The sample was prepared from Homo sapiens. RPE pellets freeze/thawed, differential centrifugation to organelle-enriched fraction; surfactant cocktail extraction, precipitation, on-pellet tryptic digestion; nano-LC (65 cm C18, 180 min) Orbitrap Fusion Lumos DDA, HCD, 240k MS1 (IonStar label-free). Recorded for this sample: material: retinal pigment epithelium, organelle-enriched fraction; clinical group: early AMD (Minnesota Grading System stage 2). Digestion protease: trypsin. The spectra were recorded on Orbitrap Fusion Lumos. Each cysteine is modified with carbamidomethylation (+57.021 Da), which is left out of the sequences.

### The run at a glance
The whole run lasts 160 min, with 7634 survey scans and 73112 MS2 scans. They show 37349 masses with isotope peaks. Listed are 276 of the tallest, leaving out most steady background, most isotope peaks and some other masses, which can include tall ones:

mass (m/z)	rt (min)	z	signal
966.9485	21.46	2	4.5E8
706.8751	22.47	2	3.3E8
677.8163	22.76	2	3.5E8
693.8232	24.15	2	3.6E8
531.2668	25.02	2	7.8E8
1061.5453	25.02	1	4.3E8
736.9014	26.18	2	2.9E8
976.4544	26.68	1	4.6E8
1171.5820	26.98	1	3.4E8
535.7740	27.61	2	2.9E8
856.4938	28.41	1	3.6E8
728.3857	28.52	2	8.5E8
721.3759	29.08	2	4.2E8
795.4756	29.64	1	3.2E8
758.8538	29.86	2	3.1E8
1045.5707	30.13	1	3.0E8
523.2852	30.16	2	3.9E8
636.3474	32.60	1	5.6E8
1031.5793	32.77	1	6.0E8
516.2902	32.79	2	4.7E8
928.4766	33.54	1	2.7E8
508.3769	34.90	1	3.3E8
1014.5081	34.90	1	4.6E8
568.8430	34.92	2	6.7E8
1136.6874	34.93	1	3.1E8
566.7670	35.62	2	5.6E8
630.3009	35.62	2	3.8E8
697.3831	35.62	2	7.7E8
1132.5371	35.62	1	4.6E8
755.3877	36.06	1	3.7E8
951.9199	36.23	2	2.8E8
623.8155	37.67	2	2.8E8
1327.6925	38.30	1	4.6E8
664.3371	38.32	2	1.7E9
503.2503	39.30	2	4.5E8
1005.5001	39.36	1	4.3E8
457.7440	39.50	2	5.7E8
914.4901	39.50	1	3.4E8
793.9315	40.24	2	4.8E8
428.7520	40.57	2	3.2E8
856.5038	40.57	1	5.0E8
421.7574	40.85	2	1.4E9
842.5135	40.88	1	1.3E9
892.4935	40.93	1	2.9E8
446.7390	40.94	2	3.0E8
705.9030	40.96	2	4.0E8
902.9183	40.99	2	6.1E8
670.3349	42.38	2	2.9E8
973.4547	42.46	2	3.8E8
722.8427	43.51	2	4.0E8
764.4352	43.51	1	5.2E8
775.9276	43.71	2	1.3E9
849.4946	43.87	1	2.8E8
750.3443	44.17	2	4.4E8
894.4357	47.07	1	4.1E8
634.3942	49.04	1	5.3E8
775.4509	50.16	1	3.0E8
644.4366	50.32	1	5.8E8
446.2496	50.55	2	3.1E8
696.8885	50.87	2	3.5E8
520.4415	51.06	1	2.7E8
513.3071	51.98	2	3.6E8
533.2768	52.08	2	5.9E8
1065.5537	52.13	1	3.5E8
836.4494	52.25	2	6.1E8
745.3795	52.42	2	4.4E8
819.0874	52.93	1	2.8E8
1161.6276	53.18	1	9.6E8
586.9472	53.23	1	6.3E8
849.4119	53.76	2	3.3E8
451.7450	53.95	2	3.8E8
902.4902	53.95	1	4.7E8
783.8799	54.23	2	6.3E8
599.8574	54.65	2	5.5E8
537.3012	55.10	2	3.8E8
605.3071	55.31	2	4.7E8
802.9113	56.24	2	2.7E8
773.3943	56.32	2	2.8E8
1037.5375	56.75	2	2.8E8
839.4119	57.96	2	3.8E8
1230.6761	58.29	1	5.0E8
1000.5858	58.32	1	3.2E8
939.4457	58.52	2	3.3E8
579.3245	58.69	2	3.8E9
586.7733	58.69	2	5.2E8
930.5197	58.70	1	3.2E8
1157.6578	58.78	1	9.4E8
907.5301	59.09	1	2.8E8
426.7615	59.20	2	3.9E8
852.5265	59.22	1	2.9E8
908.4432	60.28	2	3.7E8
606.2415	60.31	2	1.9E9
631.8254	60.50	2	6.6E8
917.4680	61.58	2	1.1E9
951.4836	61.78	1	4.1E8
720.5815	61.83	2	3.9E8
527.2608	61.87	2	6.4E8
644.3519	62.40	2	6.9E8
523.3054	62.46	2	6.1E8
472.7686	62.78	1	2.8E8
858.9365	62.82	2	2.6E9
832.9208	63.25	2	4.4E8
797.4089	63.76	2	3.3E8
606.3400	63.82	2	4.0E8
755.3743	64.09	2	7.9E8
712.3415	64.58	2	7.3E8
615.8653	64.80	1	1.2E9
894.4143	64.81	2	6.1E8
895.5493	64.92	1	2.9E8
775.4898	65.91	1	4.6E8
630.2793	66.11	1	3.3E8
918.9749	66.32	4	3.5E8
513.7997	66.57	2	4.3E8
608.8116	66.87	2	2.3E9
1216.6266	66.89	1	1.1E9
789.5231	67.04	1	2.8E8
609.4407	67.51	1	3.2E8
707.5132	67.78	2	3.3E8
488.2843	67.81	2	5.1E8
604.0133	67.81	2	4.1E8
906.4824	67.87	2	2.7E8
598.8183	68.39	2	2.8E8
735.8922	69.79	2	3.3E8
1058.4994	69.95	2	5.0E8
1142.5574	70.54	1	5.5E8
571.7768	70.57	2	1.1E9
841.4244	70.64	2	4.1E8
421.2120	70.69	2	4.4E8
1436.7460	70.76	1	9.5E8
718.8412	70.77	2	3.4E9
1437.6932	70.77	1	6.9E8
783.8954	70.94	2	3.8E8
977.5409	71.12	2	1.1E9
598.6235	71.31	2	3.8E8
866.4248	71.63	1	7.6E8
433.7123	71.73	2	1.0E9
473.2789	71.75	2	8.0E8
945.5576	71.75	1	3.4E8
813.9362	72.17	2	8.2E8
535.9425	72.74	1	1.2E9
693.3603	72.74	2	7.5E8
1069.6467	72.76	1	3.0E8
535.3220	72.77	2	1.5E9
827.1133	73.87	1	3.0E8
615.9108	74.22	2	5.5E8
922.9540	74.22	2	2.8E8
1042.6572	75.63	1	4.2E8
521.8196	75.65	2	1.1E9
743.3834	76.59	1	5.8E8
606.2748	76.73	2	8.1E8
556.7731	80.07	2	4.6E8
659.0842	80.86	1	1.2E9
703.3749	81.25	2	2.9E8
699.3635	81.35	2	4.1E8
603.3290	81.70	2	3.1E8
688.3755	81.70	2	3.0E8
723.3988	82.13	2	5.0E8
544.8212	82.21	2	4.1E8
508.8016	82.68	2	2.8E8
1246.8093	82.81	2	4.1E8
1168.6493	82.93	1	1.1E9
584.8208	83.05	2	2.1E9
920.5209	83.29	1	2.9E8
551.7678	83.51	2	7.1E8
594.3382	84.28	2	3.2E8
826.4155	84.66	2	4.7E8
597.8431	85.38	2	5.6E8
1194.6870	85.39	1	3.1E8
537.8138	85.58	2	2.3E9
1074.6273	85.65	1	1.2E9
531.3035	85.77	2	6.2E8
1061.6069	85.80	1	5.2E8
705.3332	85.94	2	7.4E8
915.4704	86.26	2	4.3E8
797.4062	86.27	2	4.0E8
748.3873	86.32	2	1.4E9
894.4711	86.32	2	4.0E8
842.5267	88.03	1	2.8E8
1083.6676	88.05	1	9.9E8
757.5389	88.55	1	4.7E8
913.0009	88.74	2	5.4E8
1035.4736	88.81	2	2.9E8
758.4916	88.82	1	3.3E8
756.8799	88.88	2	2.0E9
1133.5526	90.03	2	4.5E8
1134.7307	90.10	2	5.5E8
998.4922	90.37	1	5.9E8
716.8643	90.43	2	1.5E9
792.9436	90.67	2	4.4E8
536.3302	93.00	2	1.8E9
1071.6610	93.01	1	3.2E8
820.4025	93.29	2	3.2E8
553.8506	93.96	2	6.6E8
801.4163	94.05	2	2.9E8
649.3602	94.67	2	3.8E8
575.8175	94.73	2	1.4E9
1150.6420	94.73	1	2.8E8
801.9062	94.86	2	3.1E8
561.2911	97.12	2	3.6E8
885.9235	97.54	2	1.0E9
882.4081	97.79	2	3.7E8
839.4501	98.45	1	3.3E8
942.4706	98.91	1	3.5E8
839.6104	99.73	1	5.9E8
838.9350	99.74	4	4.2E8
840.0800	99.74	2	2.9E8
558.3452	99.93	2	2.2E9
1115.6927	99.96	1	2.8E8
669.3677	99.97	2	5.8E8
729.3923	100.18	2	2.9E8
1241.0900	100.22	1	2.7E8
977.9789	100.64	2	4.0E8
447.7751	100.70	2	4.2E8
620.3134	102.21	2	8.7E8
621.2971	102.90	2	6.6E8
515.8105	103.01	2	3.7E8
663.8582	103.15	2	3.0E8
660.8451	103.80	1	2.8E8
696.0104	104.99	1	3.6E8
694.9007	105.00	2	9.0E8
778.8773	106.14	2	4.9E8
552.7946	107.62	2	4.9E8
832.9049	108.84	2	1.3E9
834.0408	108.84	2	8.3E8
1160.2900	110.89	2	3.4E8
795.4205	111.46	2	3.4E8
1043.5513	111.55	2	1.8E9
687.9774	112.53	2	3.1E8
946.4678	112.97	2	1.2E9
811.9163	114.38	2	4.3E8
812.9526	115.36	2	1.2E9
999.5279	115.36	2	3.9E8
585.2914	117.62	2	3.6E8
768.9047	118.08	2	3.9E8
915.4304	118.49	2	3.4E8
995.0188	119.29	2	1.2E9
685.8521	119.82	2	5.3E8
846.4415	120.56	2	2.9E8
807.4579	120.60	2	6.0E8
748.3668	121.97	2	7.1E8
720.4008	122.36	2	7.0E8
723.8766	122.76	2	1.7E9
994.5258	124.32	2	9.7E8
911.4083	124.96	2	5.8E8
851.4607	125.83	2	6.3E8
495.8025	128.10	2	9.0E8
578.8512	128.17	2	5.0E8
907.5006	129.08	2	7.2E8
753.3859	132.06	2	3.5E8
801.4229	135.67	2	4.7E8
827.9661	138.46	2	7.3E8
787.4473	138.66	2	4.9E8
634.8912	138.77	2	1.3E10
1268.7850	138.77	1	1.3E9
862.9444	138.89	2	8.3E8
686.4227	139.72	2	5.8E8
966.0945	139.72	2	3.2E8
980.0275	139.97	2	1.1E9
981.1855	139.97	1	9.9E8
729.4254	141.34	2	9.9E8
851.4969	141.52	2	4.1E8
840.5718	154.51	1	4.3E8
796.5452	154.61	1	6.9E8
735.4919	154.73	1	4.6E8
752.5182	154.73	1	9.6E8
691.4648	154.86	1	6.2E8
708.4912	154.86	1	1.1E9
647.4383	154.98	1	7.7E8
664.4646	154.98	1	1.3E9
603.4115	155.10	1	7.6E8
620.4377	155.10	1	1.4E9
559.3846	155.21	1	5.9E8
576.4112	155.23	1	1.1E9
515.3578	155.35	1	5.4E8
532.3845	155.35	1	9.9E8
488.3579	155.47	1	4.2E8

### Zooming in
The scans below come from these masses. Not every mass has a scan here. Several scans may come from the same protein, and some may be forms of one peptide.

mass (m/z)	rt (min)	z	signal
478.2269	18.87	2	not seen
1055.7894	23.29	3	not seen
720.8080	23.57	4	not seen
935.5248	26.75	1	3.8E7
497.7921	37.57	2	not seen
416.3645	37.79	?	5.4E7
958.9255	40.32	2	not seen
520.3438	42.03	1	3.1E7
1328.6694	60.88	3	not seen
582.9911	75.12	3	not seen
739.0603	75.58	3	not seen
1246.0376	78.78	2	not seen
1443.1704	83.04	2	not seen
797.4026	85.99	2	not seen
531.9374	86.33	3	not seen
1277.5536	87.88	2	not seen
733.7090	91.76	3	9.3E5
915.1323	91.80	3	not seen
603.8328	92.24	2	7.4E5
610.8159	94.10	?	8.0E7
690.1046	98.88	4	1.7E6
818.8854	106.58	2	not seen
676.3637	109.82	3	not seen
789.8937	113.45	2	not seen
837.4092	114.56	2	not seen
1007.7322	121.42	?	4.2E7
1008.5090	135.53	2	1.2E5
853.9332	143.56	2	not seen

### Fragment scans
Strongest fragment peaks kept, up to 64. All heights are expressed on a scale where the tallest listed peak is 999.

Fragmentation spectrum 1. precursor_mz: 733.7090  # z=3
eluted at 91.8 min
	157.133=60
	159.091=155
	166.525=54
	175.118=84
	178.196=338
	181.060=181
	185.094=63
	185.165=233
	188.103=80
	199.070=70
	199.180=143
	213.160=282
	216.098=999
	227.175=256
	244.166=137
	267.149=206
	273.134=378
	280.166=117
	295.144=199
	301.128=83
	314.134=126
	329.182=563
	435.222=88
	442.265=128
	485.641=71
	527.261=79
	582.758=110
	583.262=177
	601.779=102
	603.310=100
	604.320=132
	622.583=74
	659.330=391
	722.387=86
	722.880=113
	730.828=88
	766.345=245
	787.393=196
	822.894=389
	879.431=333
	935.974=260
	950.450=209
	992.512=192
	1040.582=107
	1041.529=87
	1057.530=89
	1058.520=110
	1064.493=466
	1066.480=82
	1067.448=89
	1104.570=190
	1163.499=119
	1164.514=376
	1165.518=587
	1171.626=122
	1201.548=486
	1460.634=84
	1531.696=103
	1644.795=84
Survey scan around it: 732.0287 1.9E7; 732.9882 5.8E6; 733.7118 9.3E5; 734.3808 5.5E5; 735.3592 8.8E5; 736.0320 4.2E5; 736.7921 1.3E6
Peptide call: SQLLLLACVHNYQPCVQR [0.99]
From: Endoplasmic reticulum aminopeptidase 1 (ERAP1, Q9NZ08)
Interpreted peaks: 175.118 -> y1+ +R | 659.330 -> y5+ | 787.393 -> y6+ +Q | 950.450 -> y7+ +Y | 1064.493 -> y8+ +N | 1201.548 -> y9+ +H | 1460.634 -> y11+ +CV | 730.828 -> y11++ | 1531.696 -> y12+ +A | 766.345 -> y12++ | 822.894 -> y13++ +L | 879.431 -> y14++ +L | 935.974 -> y15++ +L | 992.512 -> y16++ +L | 216.098 -> b2+ +SQ | 329.182 -> b3+ +L | 442.265 -> b4+ +L | 199.070 -> b2-NH3+ | 188.103 -> a2+ | 199.180 -> int. LL-CO | 227.175 -> int. LL

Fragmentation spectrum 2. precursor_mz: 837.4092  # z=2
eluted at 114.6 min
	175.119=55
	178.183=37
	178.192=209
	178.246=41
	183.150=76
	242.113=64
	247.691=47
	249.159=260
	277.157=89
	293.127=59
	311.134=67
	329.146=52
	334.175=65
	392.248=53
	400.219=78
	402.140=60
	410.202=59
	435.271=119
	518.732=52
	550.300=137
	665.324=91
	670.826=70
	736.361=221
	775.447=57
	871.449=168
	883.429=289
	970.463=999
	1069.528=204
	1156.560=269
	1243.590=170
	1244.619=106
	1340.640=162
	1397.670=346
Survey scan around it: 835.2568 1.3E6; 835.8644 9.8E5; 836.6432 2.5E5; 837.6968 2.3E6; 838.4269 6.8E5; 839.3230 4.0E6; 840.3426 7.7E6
Peptide call: LYGPSSVSFADD[+14.0157]FVR [0.45]; else LYGPSSVSFADDFVR[+14.0157] [0.20]
Localization is not certain.
From: Serpin H1 (SERPINH1, P50454), if the peptide is right
Interpreted peaks (first sequence): 175.119 -> y1+ +R | 550.300 -> y4+ +D[+14.0157]FV | 665.324 -> y5+ +D | 736.361 -> y6+ +A | 883.429 -> y7+ +F | 970.463 -> y8+ +S | 1069.528 -> y9+ +V | 1156.560 -> y10+ +S | 1243.590 -> y11+ +S | 1340.640 -> y12+ +P | 670.826 -> y12++ | 1397.670 -> y13+ +G | 277.157 -> b2+ +LY | 334.175 -> b3+ +G | 249.159 -> a2+ | 242.113 -> int. GPS | 329.146 -> int. GPSS

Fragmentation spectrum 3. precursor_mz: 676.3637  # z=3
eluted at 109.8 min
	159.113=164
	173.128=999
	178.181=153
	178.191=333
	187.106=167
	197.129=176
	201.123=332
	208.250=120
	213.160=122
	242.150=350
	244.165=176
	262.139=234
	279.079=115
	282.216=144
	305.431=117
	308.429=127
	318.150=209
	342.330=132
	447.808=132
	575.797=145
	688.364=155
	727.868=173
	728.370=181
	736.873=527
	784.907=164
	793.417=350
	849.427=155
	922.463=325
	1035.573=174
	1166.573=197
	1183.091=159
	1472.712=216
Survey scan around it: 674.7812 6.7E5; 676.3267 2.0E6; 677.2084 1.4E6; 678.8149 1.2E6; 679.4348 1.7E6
Peptide call: SLLQLPENHTAFSTLIDK [0.60]
From: TBC1 domain family member 31 (TBC1D31, Q96DN5), if the peptide is right
Interpreted peaks: 262.139 -> y2+ +DK | 736.873 -> y13++ | 793.417 -> y14++ +L | 201.123 -> b2+ +SL | 727.868 -> y13-H2O++ | 784.907 -> y14-NH3++ | 173.128 -> a2+ | 242.150 -> int. LQ | 728.370 -> y13-H2O++ isotope

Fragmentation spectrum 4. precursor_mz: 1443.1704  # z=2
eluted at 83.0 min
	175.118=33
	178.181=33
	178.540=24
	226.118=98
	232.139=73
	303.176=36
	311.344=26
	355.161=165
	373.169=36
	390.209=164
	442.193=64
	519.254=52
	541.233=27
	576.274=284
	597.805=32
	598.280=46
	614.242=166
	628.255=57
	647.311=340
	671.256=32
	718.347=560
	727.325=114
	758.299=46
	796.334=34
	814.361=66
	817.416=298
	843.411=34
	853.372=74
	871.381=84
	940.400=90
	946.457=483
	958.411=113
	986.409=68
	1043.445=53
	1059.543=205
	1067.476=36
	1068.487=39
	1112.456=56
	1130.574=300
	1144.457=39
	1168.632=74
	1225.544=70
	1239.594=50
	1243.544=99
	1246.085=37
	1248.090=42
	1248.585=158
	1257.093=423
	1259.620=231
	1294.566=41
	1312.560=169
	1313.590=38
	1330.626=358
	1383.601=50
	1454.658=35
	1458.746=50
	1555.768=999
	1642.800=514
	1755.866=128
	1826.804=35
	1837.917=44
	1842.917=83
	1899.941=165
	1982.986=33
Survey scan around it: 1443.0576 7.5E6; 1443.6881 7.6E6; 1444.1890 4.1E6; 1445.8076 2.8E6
Peptide call: VSGEPQQ[+0.9840]SGDGSLSPQAEAIEVAAGESAGR [0.90]; else VSGEPQ[+0.9840]QSGDGSLSPQAEAIEVAAGESAGR [0.05]
Localization is not certain.
From: Chloride intracellular channel protein 6 (CLIC6, Q96NY7)
Interpreted peaks (first sequence): 175.118 -> y1+ +R | 232.139 -> y2+ +G | 303.176 -> y3+ +A | 390.209 -> y4+ +S | 519.254 -> y5+ +E | 576.274 -> y6+ +G | 647.311 -> y7+ +A | 718.347 -> y8+ +A | 817.416 -> y9+ +V | 946.457 -> y10+ +E | 1059.543 -> y11+ +I | 1130.574 -> y12+ +A | 1259.620 -> y13+ +E | 1555.768 -> y16+ +PQA | 1642.800 -> y17+ +S | 1842.917 -> y19+ +SL | 1899.941 -> y20+ +G | 1257.093 -> y26++ | 373.169 -> b4+ | 598.280 -> b6+ +PQ | 727.325 -> b7+ +Q[+0.9840] | 814.361 -> b8+ +S | 871.381 -> b9+ +G | 986.409 -> b10+ +D | 1243.544 -> b13+ +GSL | 1826.804 -> b19+ | 1248.090 -> y26-H2O++ | 1248.585 -> y26-NH3++ | 226.118 -> b3-H2O+ | 355.161 -> b4-H2O+ | 853.372 -> b9-H2O+ | 1112.456 -> b12-H2O+ | 1225.544 -> b13-H2O+ | 1312.560 -> b14-H2O+ | 958.411 -> a10+ | 442.193 -> int. PQQ[+0.9840]S | 614.242 -> int. PQQ[+0.9840]SGD

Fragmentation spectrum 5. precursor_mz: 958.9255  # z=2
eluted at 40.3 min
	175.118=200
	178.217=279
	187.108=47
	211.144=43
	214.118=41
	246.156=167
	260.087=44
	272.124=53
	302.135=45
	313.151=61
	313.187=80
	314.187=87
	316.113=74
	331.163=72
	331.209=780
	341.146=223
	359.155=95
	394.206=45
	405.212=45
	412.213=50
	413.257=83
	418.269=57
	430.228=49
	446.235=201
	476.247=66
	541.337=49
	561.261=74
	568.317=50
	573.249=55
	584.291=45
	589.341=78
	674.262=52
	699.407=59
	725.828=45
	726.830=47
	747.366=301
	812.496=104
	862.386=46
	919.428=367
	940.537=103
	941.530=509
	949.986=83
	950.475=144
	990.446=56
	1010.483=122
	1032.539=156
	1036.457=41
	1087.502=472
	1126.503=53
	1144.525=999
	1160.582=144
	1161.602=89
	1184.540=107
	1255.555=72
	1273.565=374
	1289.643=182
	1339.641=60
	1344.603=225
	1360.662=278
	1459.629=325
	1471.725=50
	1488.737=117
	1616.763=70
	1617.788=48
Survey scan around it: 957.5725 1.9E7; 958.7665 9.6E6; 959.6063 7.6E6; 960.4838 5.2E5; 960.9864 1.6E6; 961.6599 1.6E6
Peptide call: VGDSVDAEGPAGDSVDAE[+14.0157]GR [0.35]; else VGDSVDAEGPAGDSVDAEGR[+14.0157] [0.20]
Localization is not certain.
From: Chloride intracellular channel protein 6 (CLIC6, Q96NY7), if the peptide is right
Interpreted peaks (first sequence): 175.118 -> y1+ +R | 446.235 -> y4+ +AE[+14.0157]G | 561.261 -> y5+ +D | 747.366 -> y7+ +SV | 862.386 -> y8+ +D | 990.446 -> y10+ +AG | 1087.502 -> y11+ +P | 1144.525 -> y12+ +G | 1273.565 -> y13+ +E | 1344.603 -> y14+ +A | 1459.629 -> y15+ +D | 272.124 -> b3+ +VGD | 359.155 -> b4+ +S | 573.249 -> b6+ +VD | 1126.503 -> y12-H2O+ | 1255.555 -> y13-H2O+ | 341.146 -> b4-H2O+ | 331.163 -> a4+ | 187.108 -> int. SV | 260.087 -> int. GDS | 302.135 -> int. DSV | 316.113 -> int. DAE

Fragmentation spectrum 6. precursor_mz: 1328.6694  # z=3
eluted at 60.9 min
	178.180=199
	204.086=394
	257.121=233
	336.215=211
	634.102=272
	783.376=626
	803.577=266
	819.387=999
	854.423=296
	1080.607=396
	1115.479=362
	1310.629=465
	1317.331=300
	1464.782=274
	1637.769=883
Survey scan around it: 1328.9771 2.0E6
Peptide call: RAQQEQLLLQKQLQQQQQQ[+0.9840]PPSQLCTAPASSHER [0.15]; else RAQQEQLLLQ[+0.9840]KQLQQQQQQPPSQLCTAPASSHER [0.05]; else RAQQEQLLLQKQLQ[+0.9840]QQQQQPPSQLCTAPASSHER [0.05]; else RAQQEQLLLQKQ[+0.9840]LQQQQQQPPSQLCTAPASSHER [0.05]
From: PALM2-AKAP2 fusion protein (PALM2AKAP2, Q9Y2D5), if the peptide is right
Interpreted peaks (first sequence): 783.376 -> y7+ | 854.423 -> y8+ +A | 1115.479 -> y10+ +CT | 1637.769 -> y15+ | 819.387 -> y15++ | 1080.607 -> b9+

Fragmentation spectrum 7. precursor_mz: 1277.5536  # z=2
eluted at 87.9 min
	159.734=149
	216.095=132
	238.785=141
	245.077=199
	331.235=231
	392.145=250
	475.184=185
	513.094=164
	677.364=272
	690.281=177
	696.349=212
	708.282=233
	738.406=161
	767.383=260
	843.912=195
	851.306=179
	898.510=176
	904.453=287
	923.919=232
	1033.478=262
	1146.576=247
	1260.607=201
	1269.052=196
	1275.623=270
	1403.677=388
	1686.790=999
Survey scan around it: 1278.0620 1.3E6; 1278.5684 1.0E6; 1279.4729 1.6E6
Peptide call: none found

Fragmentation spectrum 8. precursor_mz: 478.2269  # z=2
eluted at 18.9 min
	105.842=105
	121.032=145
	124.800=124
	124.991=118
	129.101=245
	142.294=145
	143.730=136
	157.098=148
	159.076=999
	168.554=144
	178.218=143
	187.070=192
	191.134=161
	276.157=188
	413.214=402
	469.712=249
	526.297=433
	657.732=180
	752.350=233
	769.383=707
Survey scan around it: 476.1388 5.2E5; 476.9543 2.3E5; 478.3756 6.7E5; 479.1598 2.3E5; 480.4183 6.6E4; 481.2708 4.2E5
Peptide call: DANEIHEK [0.99]
From: Chloride intracellular channel protein 6 (CLIC6, Q96NY7)
Interpreted peaks: 276.157 -> y2+ +EK | 413.214 -> y3+ +H | 526.297 -> y4+ +I | 769.383 -> y6+ +NE | 187.070 -> b2+ +DA | 129.101 -> y1-H2O+ | 752.350 -> y6-NH3+ | 159.076 -> a2+ | 469.712 -> prec-NH3++

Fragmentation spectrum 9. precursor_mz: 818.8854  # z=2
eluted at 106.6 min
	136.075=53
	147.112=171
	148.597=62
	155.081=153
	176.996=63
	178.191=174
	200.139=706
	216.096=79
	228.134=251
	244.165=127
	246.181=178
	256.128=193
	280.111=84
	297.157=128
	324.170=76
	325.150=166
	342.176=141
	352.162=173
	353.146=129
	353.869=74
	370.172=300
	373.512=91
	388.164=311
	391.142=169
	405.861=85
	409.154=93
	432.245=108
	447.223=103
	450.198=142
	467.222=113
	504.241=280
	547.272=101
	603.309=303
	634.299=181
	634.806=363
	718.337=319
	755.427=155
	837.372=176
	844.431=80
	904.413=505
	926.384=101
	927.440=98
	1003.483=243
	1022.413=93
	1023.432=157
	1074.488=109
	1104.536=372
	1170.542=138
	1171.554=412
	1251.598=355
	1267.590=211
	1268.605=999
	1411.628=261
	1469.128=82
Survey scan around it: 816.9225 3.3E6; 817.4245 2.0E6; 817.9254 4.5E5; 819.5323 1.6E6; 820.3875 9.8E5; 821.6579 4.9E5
Peptide call: PGTNPPFMTFDGEVK [0.99]
From: Chloride intracellular channel protein 6 (CLIC6, Q96NY7)
Interpreted peaks: 147.112 -> y1+ +K | 246.181 -> y2+ +V | 432.245 -> y4+ +GE | 547.272 -> y5+ +D | 1170.542 -> y10+ | 1267.590 -> y11+ +P | 634.299 -> y11++ | 155.081 -> b2+ +PG | 256.128 -> b3+ +T | 370.172 -> b4+ +N | 467.222 -> b5+ +P | 352.162 -> b4-H2O+ | 353.146 -> b4-NH3+ | 450.198 -> b5-NH3+ | 228.134 -> a3+ | 342.176 -> a4+

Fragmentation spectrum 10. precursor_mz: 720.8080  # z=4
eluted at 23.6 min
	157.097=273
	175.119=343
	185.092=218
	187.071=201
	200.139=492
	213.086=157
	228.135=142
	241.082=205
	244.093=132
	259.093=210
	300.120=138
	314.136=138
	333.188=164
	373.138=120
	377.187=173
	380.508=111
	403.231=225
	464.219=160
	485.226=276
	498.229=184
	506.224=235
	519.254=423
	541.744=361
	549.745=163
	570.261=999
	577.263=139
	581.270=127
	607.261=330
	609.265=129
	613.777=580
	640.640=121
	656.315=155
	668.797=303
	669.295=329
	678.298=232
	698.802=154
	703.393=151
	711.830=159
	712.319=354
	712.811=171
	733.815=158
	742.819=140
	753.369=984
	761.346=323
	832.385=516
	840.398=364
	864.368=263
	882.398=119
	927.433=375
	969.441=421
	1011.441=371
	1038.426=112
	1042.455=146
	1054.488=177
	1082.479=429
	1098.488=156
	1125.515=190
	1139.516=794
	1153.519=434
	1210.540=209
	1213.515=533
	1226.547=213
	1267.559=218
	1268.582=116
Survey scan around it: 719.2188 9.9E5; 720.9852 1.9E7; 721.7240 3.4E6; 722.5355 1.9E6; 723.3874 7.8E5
Peptide call: SPEGPREEEAAGGEEESPDSSPHGEASR [0.99]
From: Chloride intracellular channel protein 6 (CLIC6, Q96NY7)
Interpreted peaks: 175.119 -> y1+ +R | 333.188 -> y3+ +AS | 519.254 -> y5+ +GE | 656.315 -> y6+ +H | 753.369 -> y7+ +P | 840.398 -> y8+ +S | 927.433 -> y9+ +S | 464.219 -> y9++ | 1042.455 -> y10+ +D | 1139.516 -> y11+ +P | 570.261 -> y11++ | 380.508 -> y11+++ | 1226.547 -> y12+ +S | 613.777 -> y12++ | 678.298 -> y13++ +E | 742.819 -> y14++ +E | 864.368 -> y17++ +GGE | 185.092 -> b2+ +SP | 314.136 -> b3+ +E | 882.398 -> b8+ | 1011.441 -> b9+ +E | 506.224 -> b9++ | 1082.479 -> b10+ +A | 541.744 -> b10++ | 1153.519 -> b11+ +A | 577.263 -> b11++ | 1210.540 -> b12+ +G | 1267.559 -> b13+ +G | 698.802 -> b14++ +E | 669.295 -> y13-H2O++ | 733.815 -> y14-H2O++ | 157.097 -> a2+ | 1054.488 -> a10+ | 1125.515 -> a11+ | 187.071 -> int. EG | 213.086 -> int. PD | 241.082 -> int. EE-H2O | 244.093 -> int. GGE | 259.093 -> int. EE | 300.120 -> int. SPD | 373.138 -> int. GGEE

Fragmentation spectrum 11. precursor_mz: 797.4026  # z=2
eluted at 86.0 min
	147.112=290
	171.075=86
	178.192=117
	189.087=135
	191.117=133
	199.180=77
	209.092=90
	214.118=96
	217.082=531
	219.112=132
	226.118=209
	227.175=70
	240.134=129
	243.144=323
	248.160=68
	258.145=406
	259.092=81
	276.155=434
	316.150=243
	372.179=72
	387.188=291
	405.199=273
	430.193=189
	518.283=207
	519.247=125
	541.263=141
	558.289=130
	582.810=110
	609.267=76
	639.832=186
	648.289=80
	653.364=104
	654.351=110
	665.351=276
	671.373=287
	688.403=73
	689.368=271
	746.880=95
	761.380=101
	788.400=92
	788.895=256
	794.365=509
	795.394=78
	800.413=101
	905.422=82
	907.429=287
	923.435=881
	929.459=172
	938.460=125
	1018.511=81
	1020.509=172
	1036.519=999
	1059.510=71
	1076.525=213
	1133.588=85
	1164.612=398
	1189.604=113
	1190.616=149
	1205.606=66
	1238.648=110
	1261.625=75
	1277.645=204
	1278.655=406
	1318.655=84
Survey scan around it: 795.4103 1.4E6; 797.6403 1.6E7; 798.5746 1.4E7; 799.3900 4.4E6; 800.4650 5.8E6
Peptide call: TDVNKIEEFLEEK [0.99]
From: Chloride intracellular channel protein 6 (CLIC6, Q96NY7)
Interpreted peaks: 147.112 -> y1+ +K | 276.155 -> y2+ +E | 405.199 -> y3+ +E | 518.283 -> y4+ +L | 665.351 -> y5+ +F | 923.435 -> y7+ +EE | 1036.519 -> y8+ +I | 1164.612 -> y9+ +K | 582.810 -> y9++ | 1278.655 -> y10+ +N | 639.832 -> y10++ | 689.368 -> y11++ +V | 746.880 -> y12++ +D | 217.082 -> b2+ +TD | 316.150 -> b3+ +V | 430.193 -> b4+ +N | 558.289 -> b5+ +K | 671.373 -> b6+ +I | 800.413 -> b7+ +E | 929.459 -> b8+ +E | 1076.525 -> b9+ +F | 1189.604 -> b10+ +L | 1318.655 -> b11+ +E | 258.145 -> y2-H2O+ | 387.188 -> y3-H2O+ | 905.422 -> y7-H2O+ | 1018.511 -> y8-H2O+ | 1261.625 -> y10-NH3+ | 541.263 -> b5-NH3+ | 653.364 -> b6-H2O+ | 654.351 -> b6-NH3+ | 189.087 -> a2+ | 788.400 -> prec-H2O++ | 788.895 -> prec-NH3++ | 214.118 -> int. VN | 243.144 -> int. NK | 259.092 -> int. EE | 372.179 -> int. IEE | 519.247 -> int. IEEF
Probable second peptide in the scan: AFVSGLLIGQCSSQK, charge 2, m/z 797.91; its peaks: 219.112 -> b2+ | 609.267 -> y5+ | 688.403 -> b7+ | 907.429 -> y8+ | 1020.509 -> y9+ | 1190.616 -> y11+ | 1277.645 -> y12+

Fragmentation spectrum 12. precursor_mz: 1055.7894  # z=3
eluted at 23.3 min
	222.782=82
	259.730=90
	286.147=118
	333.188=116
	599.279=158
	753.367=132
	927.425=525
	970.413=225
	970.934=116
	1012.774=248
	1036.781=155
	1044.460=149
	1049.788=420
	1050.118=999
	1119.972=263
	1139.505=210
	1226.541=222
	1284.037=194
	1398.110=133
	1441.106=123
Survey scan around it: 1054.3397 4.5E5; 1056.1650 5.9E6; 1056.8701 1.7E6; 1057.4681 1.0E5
Compared with scan 10, the neutral mass is about 285.14 Da heavier. Recurring here: scan 10's y3+, y9+, y11+ and y12+. Shifted by that mass: that scan's b3+ to 599.279 (b5+ here).
Peptide call: ERSPEGPREEEAAGGEEESPDSSPHGEASR [0.60]
From: Chloride intracellular channel protein 6 (CLIC6, Q96NY7), if the peptide is right
Interpreted peaks: 333.188 -> y3+ +ASR | 927.425 -> y9+ | 1139.505 -> y11+ +PD | 1226.541 -> y12+ +S | 1284.037 -> y25++ | 1012.774 -> y29+++ | 286.147 -> b2+ +ER | 599.279 -> b5+ +SPE | 970.413 -> b18++ | 1119.972 -> b21++ +SPD | 1049.788 -> prec-H2O+++ | 1050.118 -> prec-NH3+++

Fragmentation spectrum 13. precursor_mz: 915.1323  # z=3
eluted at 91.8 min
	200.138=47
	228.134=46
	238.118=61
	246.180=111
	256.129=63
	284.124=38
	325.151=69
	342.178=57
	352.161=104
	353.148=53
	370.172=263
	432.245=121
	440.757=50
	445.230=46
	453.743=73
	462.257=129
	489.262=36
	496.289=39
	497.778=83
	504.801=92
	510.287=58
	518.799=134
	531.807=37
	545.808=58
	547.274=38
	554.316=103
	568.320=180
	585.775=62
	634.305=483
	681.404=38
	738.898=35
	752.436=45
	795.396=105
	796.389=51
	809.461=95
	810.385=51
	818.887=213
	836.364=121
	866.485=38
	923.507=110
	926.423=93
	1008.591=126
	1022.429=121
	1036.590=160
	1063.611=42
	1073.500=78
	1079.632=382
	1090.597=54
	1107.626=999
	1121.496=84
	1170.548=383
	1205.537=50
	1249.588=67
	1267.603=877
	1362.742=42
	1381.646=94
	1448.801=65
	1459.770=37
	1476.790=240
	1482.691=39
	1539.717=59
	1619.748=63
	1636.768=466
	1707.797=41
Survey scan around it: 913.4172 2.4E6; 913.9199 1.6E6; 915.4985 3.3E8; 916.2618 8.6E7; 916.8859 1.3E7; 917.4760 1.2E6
Against scan 9, the neutral mass is about 1106.62 Da heavier. Recurring here: that scan's y2+, y4+, y5+, y10+, y11+ and y11++. Moved by the same mass: that scan's b3+ to 1362.742 (b13+ here), b4+ to 1476.790 (b14+ here).
Peptide call: RKPADLQNLAPGTNPPFMTFDGEVK [0.99]
From: Chloride intracellular channel protein 6 (CLIC6, Q96NY7)
Interpreted peaks: 246.180 -> y2+ +VK | 432.245 -> y4+ +GE | 547.274 -> y5+ +D | 795.396 -> y7+ +TF | 926.423 -> y8+ +M | 1073.500 -> y9+ +F | 1170.548 -> y10+ +P | 585.775 -> y10++ | 1267.603 -> y11+ +P | 634.305 -> y11++ | 1381.646 -> y12+ +N | 1482.691 -> y13+ +T | 1539.717 -> y14+ +G | 1636.768 -> y15+ +P | 818.887 -> y15++ | 1707.797 -> y16+ +A | 568.320 -> b5+ | 681.404 -> b6+ +L | 809.461 -> b7+ +Q | 923.507 -> b8+ +N | 462.257 -> b8++ | 1036.590 -> b9+ +L | 518.799 -> b9++ | 1107.626 -> b10+ +A | 554.316 -> b10++ | 1362.742 -> b13+ +PGT | 1476.790 -> b14+ +N | 738.898 -> b14++ | 1619.748 -> y15-NH3+ | 453.743 -> b8-NH3++ | 510.287 -> b9-NH3++ | 1090.597 -> b10-NH3+ | 545.808 -> b10-NH3++ | 1459.770 -> b14-NH3+ | 1008.591 -> a9+ | 1079.632 -> a10+ | 1448.801 -> a14+ | 200.138 -> int. NL-CO | 228.134 -> int. NL | 238.118 -> int. PGT-H2O | 256.129 -> int. PGT | 284.124 -> int. PAD | 370.172 -> int. PGTN

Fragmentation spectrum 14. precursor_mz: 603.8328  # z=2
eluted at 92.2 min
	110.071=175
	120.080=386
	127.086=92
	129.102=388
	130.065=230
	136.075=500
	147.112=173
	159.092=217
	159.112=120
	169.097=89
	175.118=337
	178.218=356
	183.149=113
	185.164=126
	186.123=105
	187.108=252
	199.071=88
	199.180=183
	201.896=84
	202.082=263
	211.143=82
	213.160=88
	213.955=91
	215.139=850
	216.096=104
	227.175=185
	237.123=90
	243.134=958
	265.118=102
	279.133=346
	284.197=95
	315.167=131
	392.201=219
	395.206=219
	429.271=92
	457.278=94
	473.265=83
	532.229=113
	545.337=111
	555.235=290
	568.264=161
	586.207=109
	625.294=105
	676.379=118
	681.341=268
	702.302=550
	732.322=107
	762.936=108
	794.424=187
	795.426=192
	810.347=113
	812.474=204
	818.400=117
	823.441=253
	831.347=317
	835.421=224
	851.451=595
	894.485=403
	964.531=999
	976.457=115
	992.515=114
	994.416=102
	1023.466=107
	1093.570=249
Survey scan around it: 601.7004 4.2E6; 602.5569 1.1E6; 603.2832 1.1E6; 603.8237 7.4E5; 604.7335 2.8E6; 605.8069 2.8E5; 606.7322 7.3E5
Peptide call: IELGLLYEEK [0.99]
From: Myotubularin-related protein 5 (SBF1, O95248)
Interpreted peaks: 147.112 -> y1+ +K | 568.264 -> y4+ +YEE | 681.341 -> y5+ +L | 794.424 -> y6+ +L | 851.451 -> y7+ +G | 964.531 -> y8+ +L | 1093.570 -> y9+ +E | 243.134 -> b2+ +IE | 129.102 -> y1-H2O+ | 215.139 -> a2+ | 284.197 -> int. LGL | 136.075 -> Imm-Y | 795.426 -> y6+ isotope

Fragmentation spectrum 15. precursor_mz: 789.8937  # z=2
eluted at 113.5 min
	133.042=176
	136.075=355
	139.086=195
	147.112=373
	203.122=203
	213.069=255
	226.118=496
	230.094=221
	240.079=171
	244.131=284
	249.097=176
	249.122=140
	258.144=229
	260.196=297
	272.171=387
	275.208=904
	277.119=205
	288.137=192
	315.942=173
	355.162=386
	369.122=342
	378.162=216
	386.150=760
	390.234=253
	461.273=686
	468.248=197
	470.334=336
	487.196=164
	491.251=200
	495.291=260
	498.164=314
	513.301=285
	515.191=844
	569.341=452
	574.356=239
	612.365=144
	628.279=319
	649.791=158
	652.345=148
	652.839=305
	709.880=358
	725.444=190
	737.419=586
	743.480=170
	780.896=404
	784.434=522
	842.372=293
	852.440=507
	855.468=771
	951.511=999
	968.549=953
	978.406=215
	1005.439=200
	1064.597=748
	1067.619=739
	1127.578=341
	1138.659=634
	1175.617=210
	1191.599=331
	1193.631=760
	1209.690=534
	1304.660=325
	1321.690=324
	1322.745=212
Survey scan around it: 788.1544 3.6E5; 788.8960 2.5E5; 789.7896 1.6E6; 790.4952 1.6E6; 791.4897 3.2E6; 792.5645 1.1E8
Peptide call: CPQEIVDYIADKK [0.99]
From: Acyl carrier protein, mitochondrial (NDUFAB1, O14561)
Interpreted peaks: 147.112 -> y1+ +K | 275.208 -> y2+ +K | 390.234 -> y3+ +D | 461.273 -> y4+ +A | 574.356 -> y5+ +I | 737.419 -> y6+ +Y | 852.440 -> y7+ +D | 951.511 -> y8+ +V | 1064.597 -> y9+ +I | 1193.631 -> y10+ +E | 1321.690 -> y11+ +Q | 709.880 -> y12++ +P | 386.150 -> b3+ +CPQ | 515.191 -> b4+ +E | 628.279 -> b5+ +I | 842.372 -> b7+ +VD | 1005.439 -> b8+ +Y | 1304.660 -> y11-NH3+ | 652.345 -> y11-H2O++ | 652.839 -> y11-NH3++ | 240.079 -> b2-H2O+ | 369.122 -> b3-NH3+ | 498.164 -> b4-NH3+ | 133.042 -> a1+ | 230.094 -> a2+ | 487.196 -> a4+ | 780.896 -> prec-H2O++ | 226.118 -> int. PQ | 244.131 -> int. DK | 355.162 -> int. PQE | 468.248 -> int. PQEI | 491.251 -> int. IVDY | 136.075 -> Imm-Y

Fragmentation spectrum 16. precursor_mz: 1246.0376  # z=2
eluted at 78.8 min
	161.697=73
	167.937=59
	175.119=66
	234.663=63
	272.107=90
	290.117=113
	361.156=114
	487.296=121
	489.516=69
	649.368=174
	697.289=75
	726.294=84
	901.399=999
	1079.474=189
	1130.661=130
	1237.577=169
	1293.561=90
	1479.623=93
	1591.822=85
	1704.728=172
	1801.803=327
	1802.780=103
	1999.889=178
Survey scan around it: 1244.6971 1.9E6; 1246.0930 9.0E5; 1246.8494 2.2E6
Peptide call: MSAMAPTPPQGEVDADCMDVNVR [0.90]
From: Neurogenic locus notch homolog protein 1 (NOTCH1, P46531)
Interpreted peaks: 175.119 -> y1+ +R | 487.296 -> y4+ +VNV | 1079.474 -> y9+ | 1293.561 -> y11+ +VD | 1479.623 -> y13+ +GE | 1704.728 -> y15+ +PQ | 1801.803 -> y16+ +P | 901.399 -> y16++ | 1999.889 -> y18+ +PT | 290.117 -> b3+ +MSA | 272.107 -> b3-H2O+ | 361.156 -> int. SAMA

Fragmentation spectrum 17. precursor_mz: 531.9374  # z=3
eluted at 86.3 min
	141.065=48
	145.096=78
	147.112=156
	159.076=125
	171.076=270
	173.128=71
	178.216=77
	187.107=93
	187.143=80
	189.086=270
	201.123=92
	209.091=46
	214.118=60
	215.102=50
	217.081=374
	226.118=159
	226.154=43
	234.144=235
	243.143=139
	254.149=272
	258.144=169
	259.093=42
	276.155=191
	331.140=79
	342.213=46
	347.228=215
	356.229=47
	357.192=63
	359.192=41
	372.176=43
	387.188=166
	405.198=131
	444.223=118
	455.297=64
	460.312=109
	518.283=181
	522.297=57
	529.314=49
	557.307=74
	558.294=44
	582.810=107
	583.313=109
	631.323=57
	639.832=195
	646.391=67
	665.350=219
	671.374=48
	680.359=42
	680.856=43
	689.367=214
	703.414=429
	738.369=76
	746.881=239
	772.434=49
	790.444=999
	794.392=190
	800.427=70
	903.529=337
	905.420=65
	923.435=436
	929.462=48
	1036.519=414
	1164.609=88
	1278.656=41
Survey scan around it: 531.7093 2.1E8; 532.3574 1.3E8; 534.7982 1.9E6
Same neutral mass as scan 11, in a different charge state and at about the same time. Recurring here: that scan's y7+, y8+, y9+, y9++, y10+, y10++, y11++ and y12++.
Peptide call: TDVNKIEEFLEEK [0.99]
From: Chloride intracellular channel protein 6 (CLIC6, Q96NY7)
Interpreted peaks: 147.112 -> y1+ +K | 276.155 -> y2+ +E | 405.198 -> y3+ +E | 518.283 -> y4+ +L | 665.350 -> y5+ +F | 794.392 -> y6+ +E | 923.435 -> y7+ +E | 1036.519 -> y8+ +I | 1164.609 -> y9+ +K | 582.810 -> y9++ | 1278.656 -> y10+ +N | 639.832 -> y10++ | 689.367 -> y11++ +V | 746.881 -> y12++ +D | 217.081 -> b2+ +TD | 671.374 -> b6+ | 929.462 -> b8+ +EE | 258.144 -> y2-H2O+ | 387.188 -> y3-H2O+ | 905.420 -> y7-H2O+ | 631.323 -> y10-NH3++ | 680.359 -> y11-H2O++ | 680.856 -> y11-NH3++ | 738.369 -> y12-NH3++ | 189.086 -> a2+ | 187.107 -> int. DV-CO | 214.118 -> int. VN | 215.102 -> int. DV | 243.143 -> int. NK | 259.093 -> int. EE | 342.213 -> int. VNK | 356.229 -> int. NKI | 372.176 -> int. IEE | 455.297 -> int. VNKI | 583.313 -> y9++ isotope

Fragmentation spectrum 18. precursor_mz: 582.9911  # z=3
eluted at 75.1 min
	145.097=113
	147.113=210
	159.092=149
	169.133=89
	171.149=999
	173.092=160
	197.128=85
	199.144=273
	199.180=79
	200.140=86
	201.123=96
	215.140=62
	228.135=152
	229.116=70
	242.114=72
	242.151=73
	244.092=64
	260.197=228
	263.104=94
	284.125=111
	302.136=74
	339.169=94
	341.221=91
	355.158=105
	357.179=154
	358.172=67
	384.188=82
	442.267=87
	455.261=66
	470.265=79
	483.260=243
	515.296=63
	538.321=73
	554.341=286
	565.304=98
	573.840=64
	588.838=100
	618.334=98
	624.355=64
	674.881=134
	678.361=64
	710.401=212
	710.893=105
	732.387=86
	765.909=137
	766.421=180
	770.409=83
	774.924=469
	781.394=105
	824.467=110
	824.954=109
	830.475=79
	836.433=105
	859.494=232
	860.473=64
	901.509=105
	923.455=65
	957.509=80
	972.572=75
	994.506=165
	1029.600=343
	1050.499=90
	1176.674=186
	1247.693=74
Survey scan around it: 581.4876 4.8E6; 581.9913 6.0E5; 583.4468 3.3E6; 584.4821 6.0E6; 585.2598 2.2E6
Peptide call: VVEATAFGLGKEDAVLK [0.99]
From: Macrophage colony-stimulating factor 1 receptor (CSF1R, P07333)
Interpreted peaks: 147.113 -> y1+ +K | 260.197 -> y2+ +L | 859.494 -> y8+ | 972.572 -> y9+ +L | 1029.600 -> y10+ +G | 515.296 -> y10++ | 1176.674 -> y11+ +F | 588.838 -> y11++ | 1247.693 -> y12+ +A | 624.355 -> y12++ | 674.881 -> y13++ +T | 710.401 -> y14++ +A | 774.924 -> y15++ +E | 824.467 -> y16++ +V | 199.144 -> b2+ +VV | 765.909 -> y15-H2O++ | 766.421 -> y15-NH3++ | 171.149 -> a2+ | 145.097 -> int. AT-CO | 173.092 -> int. AT | 228.135 -> int. GLG | 284.125 -> int. EAT-H2O | 302.136 -> int. EAT

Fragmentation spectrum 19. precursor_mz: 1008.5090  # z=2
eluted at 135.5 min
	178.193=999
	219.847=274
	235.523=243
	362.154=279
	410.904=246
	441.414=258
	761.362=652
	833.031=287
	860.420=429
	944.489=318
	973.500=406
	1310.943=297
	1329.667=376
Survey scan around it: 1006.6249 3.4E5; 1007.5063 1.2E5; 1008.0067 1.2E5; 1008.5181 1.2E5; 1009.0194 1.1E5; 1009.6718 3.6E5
Peptide call: SWSVNLDQLLVSAGDQQR [0.60]
From: PDZ domain-containing protein 2 (PDZD2, O15018), if the peptide is right
Interpreted peaks: 761.362 -> y7+ | 860.420 -> y8+ +V | 973.500 -> y9+ +L | 1329.667 -> y12+ +DQL

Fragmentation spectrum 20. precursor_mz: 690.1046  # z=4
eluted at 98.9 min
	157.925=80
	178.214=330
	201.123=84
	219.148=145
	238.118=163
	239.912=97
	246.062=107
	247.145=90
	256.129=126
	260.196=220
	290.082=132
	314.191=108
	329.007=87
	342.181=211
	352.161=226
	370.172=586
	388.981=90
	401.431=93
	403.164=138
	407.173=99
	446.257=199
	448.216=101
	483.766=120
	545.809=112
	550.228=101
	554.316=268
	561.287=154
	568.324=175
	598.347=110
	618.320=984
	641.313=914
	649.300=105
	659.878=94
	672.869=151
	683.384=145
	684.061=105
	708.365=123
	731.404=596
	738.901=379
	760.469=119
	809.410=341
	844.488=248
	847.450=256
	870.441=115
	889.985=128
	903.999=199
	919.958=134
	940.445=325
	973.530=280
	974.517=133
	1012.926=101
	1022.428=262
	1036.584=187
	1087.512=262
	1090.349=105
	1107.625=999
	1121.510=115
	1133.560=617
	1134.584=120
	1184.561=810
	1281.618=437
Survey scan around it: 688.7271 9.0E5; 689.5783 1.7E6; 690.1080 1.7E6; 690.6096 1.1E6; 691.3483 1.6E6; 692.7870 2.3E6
Peptide call: RKPADLQNLAPGTNPPFMTFDGE[+14.0157]VK [0.20]; else RKPADLQNLAPGTNPPFMTFDGEVK[+14.0157] [0.10]
Localization is not certain.
From: Chloride intracellular channel protein 6 (CLIC6, Q96NY7), if the peptide is right
Interpreted peaks (first sequence): 446.257 -> y4+ | 561.287 -> y5+ +D | 708.365 -> y6+ +F | 809.410 -> y7+ +T | 940.445 -> y8+ +M | 1087.512 -> y9+ +F | 1184.561 -> y10+ +P | 1281.618 -> y11+ +P | 641.313 -> y11++ | 568.324 -> b5+ | 1036.584 -> b9+ | 1107.625 -> b10+ +A | 554.316 -> b10++ | 738.901 -> b14++ | 545.809 -> b10-NH3++ | 672.869 -> b13-H2O++ | 238.118 -> int. PGT-H2O | 256.129 -> int. PGT | 342.181 -> int. PPF | 370.172 -> int. PGTN

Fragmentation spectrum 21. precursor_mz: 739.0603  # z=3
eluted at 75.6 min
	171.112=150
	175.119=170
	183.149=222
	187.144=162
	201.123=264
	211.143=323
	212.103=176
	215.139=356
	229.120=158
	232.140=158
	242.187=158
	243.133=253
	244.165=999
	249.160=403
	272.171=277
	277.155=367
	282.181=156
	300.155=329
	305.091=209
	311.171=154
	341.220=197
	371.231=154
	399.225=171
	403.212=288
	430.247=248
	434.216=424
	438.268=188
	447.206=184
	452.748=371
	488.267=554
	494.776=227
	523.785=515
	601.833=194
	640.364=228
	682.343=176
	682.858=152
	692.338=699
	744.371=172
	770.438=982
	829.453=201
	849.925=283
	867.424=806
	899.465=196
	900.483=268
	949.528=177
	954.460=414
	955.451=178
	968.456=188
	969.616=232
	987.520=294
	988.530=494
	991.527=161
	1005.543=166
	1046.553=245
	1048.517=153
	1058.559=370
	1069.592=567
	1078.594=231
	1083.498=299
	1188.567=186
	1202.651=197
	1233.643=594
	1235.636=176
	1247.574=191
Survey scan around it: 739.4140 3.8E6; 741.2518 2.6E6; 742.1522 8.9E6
Peptide call: YLLKPLIGAYESPCQLHGR [0.90]
From: WD repeat-containing protein 81 (WDR81, Q562E7)
Interpreted peaks: 175.119 -> y1+ +R | 232.140 -> y2+ +G | 867.424 -> y7+ | 434.216 -> y7++ | 954.460 -> y8+ +S | 1083.498 -> y9+ +E | 277.155 -> b2+ +YL | 969.616 -> b9+ | 249.160 -> a2+
Probable second peptide in the scan: LEGVEGVAHIIDPK, charge 2, m/z 738.90; its peaks: 243.133 -> b2+ | 244.165 -> y2+ | 300.155 -> b3+ | 399.225 -> b4+ | 1005.543 -> b10+ | 1078.594 -> y10+ | 1233.643 -> b12+

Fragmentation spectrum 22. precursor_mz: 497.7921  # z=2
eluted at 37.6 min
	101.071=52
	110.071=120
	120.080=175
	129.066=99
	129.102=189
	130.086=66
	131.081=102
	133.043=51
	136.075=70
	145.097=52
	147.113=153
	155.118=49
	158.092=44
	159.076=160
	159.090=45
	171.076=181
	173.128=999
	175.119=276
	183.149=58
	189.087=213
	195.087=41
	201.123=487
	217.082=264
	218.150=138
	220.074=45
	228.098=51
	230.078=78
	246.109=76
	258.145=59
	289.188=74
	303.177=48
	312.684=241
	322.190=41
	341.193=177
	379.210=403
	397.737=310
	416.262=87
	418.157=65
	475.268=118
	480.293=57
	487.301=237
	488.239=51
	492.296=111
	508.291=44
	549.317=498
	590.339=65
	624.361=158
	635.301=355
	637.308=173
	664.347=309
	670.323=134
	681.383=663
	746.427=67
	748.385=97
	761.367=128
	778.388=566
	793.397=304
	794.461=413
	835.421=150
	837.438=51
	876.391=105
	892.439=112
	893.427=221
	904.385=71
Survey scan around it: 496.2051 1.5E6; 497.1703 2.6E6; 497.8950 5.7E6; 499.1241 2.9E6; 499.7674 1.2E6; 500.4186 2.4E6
Peptide call: SLLGHALQR [0.99]
From: Peroxisomal membrane protein 11B (PEX11B, O96011)
Interpreted peaks: 175.119 -> y1+ +R | 303.177 -> y2+ +Q | 416.262 -> y3+ +L | 487.301 -> y4+ +A | 624.361 -> y5+ +H | 312.684 -> y5++ | 681.383 -> y6+ +G | 341.193 -> y6++ | 794.461 -> y7+ +L | 397.737 -> y7++ | 201.123 -> b2+ +SL | 508.291 -> b5+ +LGH | 158.092 -> y1-NH3+ | 664.347 -> y6-NH3+ | 173.128 -> a2+ | 480.293 -> a5+ | 195.087 -> int. GH | 322.190 -> int. HAL | 379.210 -> int. LGHA | 101.071 -> Imm-Q | 110.071 -> Imm-H

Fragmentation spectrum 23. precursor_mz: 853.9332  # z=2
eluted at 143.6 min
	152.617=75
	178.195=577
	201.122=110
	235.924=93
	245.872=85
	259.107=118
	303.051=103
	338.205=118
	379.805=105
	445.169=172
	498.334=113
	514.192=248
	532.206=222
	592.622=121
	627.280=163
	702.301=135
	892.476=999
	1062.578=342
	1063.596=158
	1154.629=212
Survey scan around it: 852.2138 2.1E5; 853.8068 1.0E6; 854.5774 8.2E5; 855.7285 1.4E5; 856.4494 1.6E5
Peptide call: [-18.0106]-EFADSLGIPFLETSAK [0.40]
From: Ras-related protein Rab-1A (RAB1A, P62820) (or a close relative), if the peptide is right
Interpreted peaks: 892.476 -> y8+ | 1062.578 -> y10+ +GI | 259.107 -> b2+ +[-18.0106]-EF | 445.169 -> b4+ +AD | 532.206 -> b5+ +S | 702.301 -> b7+ +LG | 201.122 -> y2-NH3+ | 514.192 -> b5-H2O+ | 627.280 -> b6-H2O+

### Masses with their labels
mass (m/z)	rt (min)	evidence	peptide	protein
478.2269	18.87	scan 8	DANEIHEK	CLIC6
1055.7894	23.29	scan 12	ERSPEGPREEEAAGGEEESPDSSPHGEASR (uncertain)	CLIC6, if the peptide is right
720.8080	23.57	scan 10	SPEGPREEEAAGGEEESPDSSPHGEASR	CLIC6
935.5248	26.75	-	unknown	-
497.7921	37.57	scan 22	SLLGHALQR	PEX11B
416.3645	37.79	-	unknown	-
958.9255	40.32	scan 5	VGDSVDAEGPAGDSVDAE[+14.0157]GR (only a guess)	CLIC6, if the peptide is right
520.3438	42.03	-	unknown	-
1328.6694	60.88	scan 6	RAQQEQLLLQKQLQQQQQQ[+0.9840]PPSQLCTAPASSHER (only a guess)	PALM2AKAP2, if the peptide is right
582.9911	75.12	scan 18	VVEATAFGLGKEDAVLK	CSF1R
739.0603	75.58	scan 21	YLLKPLIGAYESPCQLHGR	WDR81
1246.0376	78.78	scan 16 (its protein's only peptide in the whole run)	MSAMAPTPPQGEVDADCMDVNVR	NOTCH1 (rests on one peptide)
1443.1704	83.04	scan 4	VSGEPQQ[+0.9840]SGDGSLSPQAEAIEVAAGESAGR (site uncertain)	CLIC6
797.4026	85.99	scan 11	TDVNKIEEFLEEK	CLIC6
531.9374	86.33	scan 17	TDVNKIEEFLEEK	CLIC6
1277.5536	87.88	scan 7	unknown	-
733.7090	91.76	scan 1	SQLLLLACVHNYQPCVQR	ERAP1
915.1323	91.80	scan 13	RKPADLQNLAPGTNPPFMTFDGEVK	CLIC6
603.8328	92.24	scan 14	IELGLLYEEK	SBF1
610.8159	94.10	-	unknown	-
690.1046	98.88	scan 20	RKPADLQNLAPGTNPPFMTFDGE[+14.0157]VK (only a guess)	CLIC6, if the peptide is right
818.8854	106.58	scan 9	PGTNPPFMTFDGEVK	CLIC6
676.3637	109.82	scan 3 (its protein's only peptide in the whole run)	SLLQLPENHTAFSTLIDK (uncertain)	TBC1D31, if the peptide is right (rests on one peptide)
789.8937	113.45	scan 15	CPQEIVDYIADKK	NDUFAB1
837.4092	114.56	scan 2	LYGPSSVSFADD[+14.0157]FVR (only a guess)	SERPINH1, if the peptide is right
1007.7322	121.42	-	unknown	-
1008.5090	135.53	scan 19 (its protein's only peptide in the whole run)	SWSVNLDQLLVSAGDQQR (uncertain)	PDZD2, if the peptide is right (rests on one peptide)
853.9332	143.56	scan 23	[-18.0106]-EFADSLGIPFLETSAK (only a guess)	RAB1A (or a close relative), if the peptide is right

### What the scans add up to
- Scans 4, 8, 9, 10, 11, 13 and 17: 6 peptides of Chloride intracellular channel protein 6 (CLIC6, Q96NY7). These scans cover residues 292-321, 377-404, 513-550 and 587-594 of its 704 residues. Scans 5, 12 and 20 may belong here too.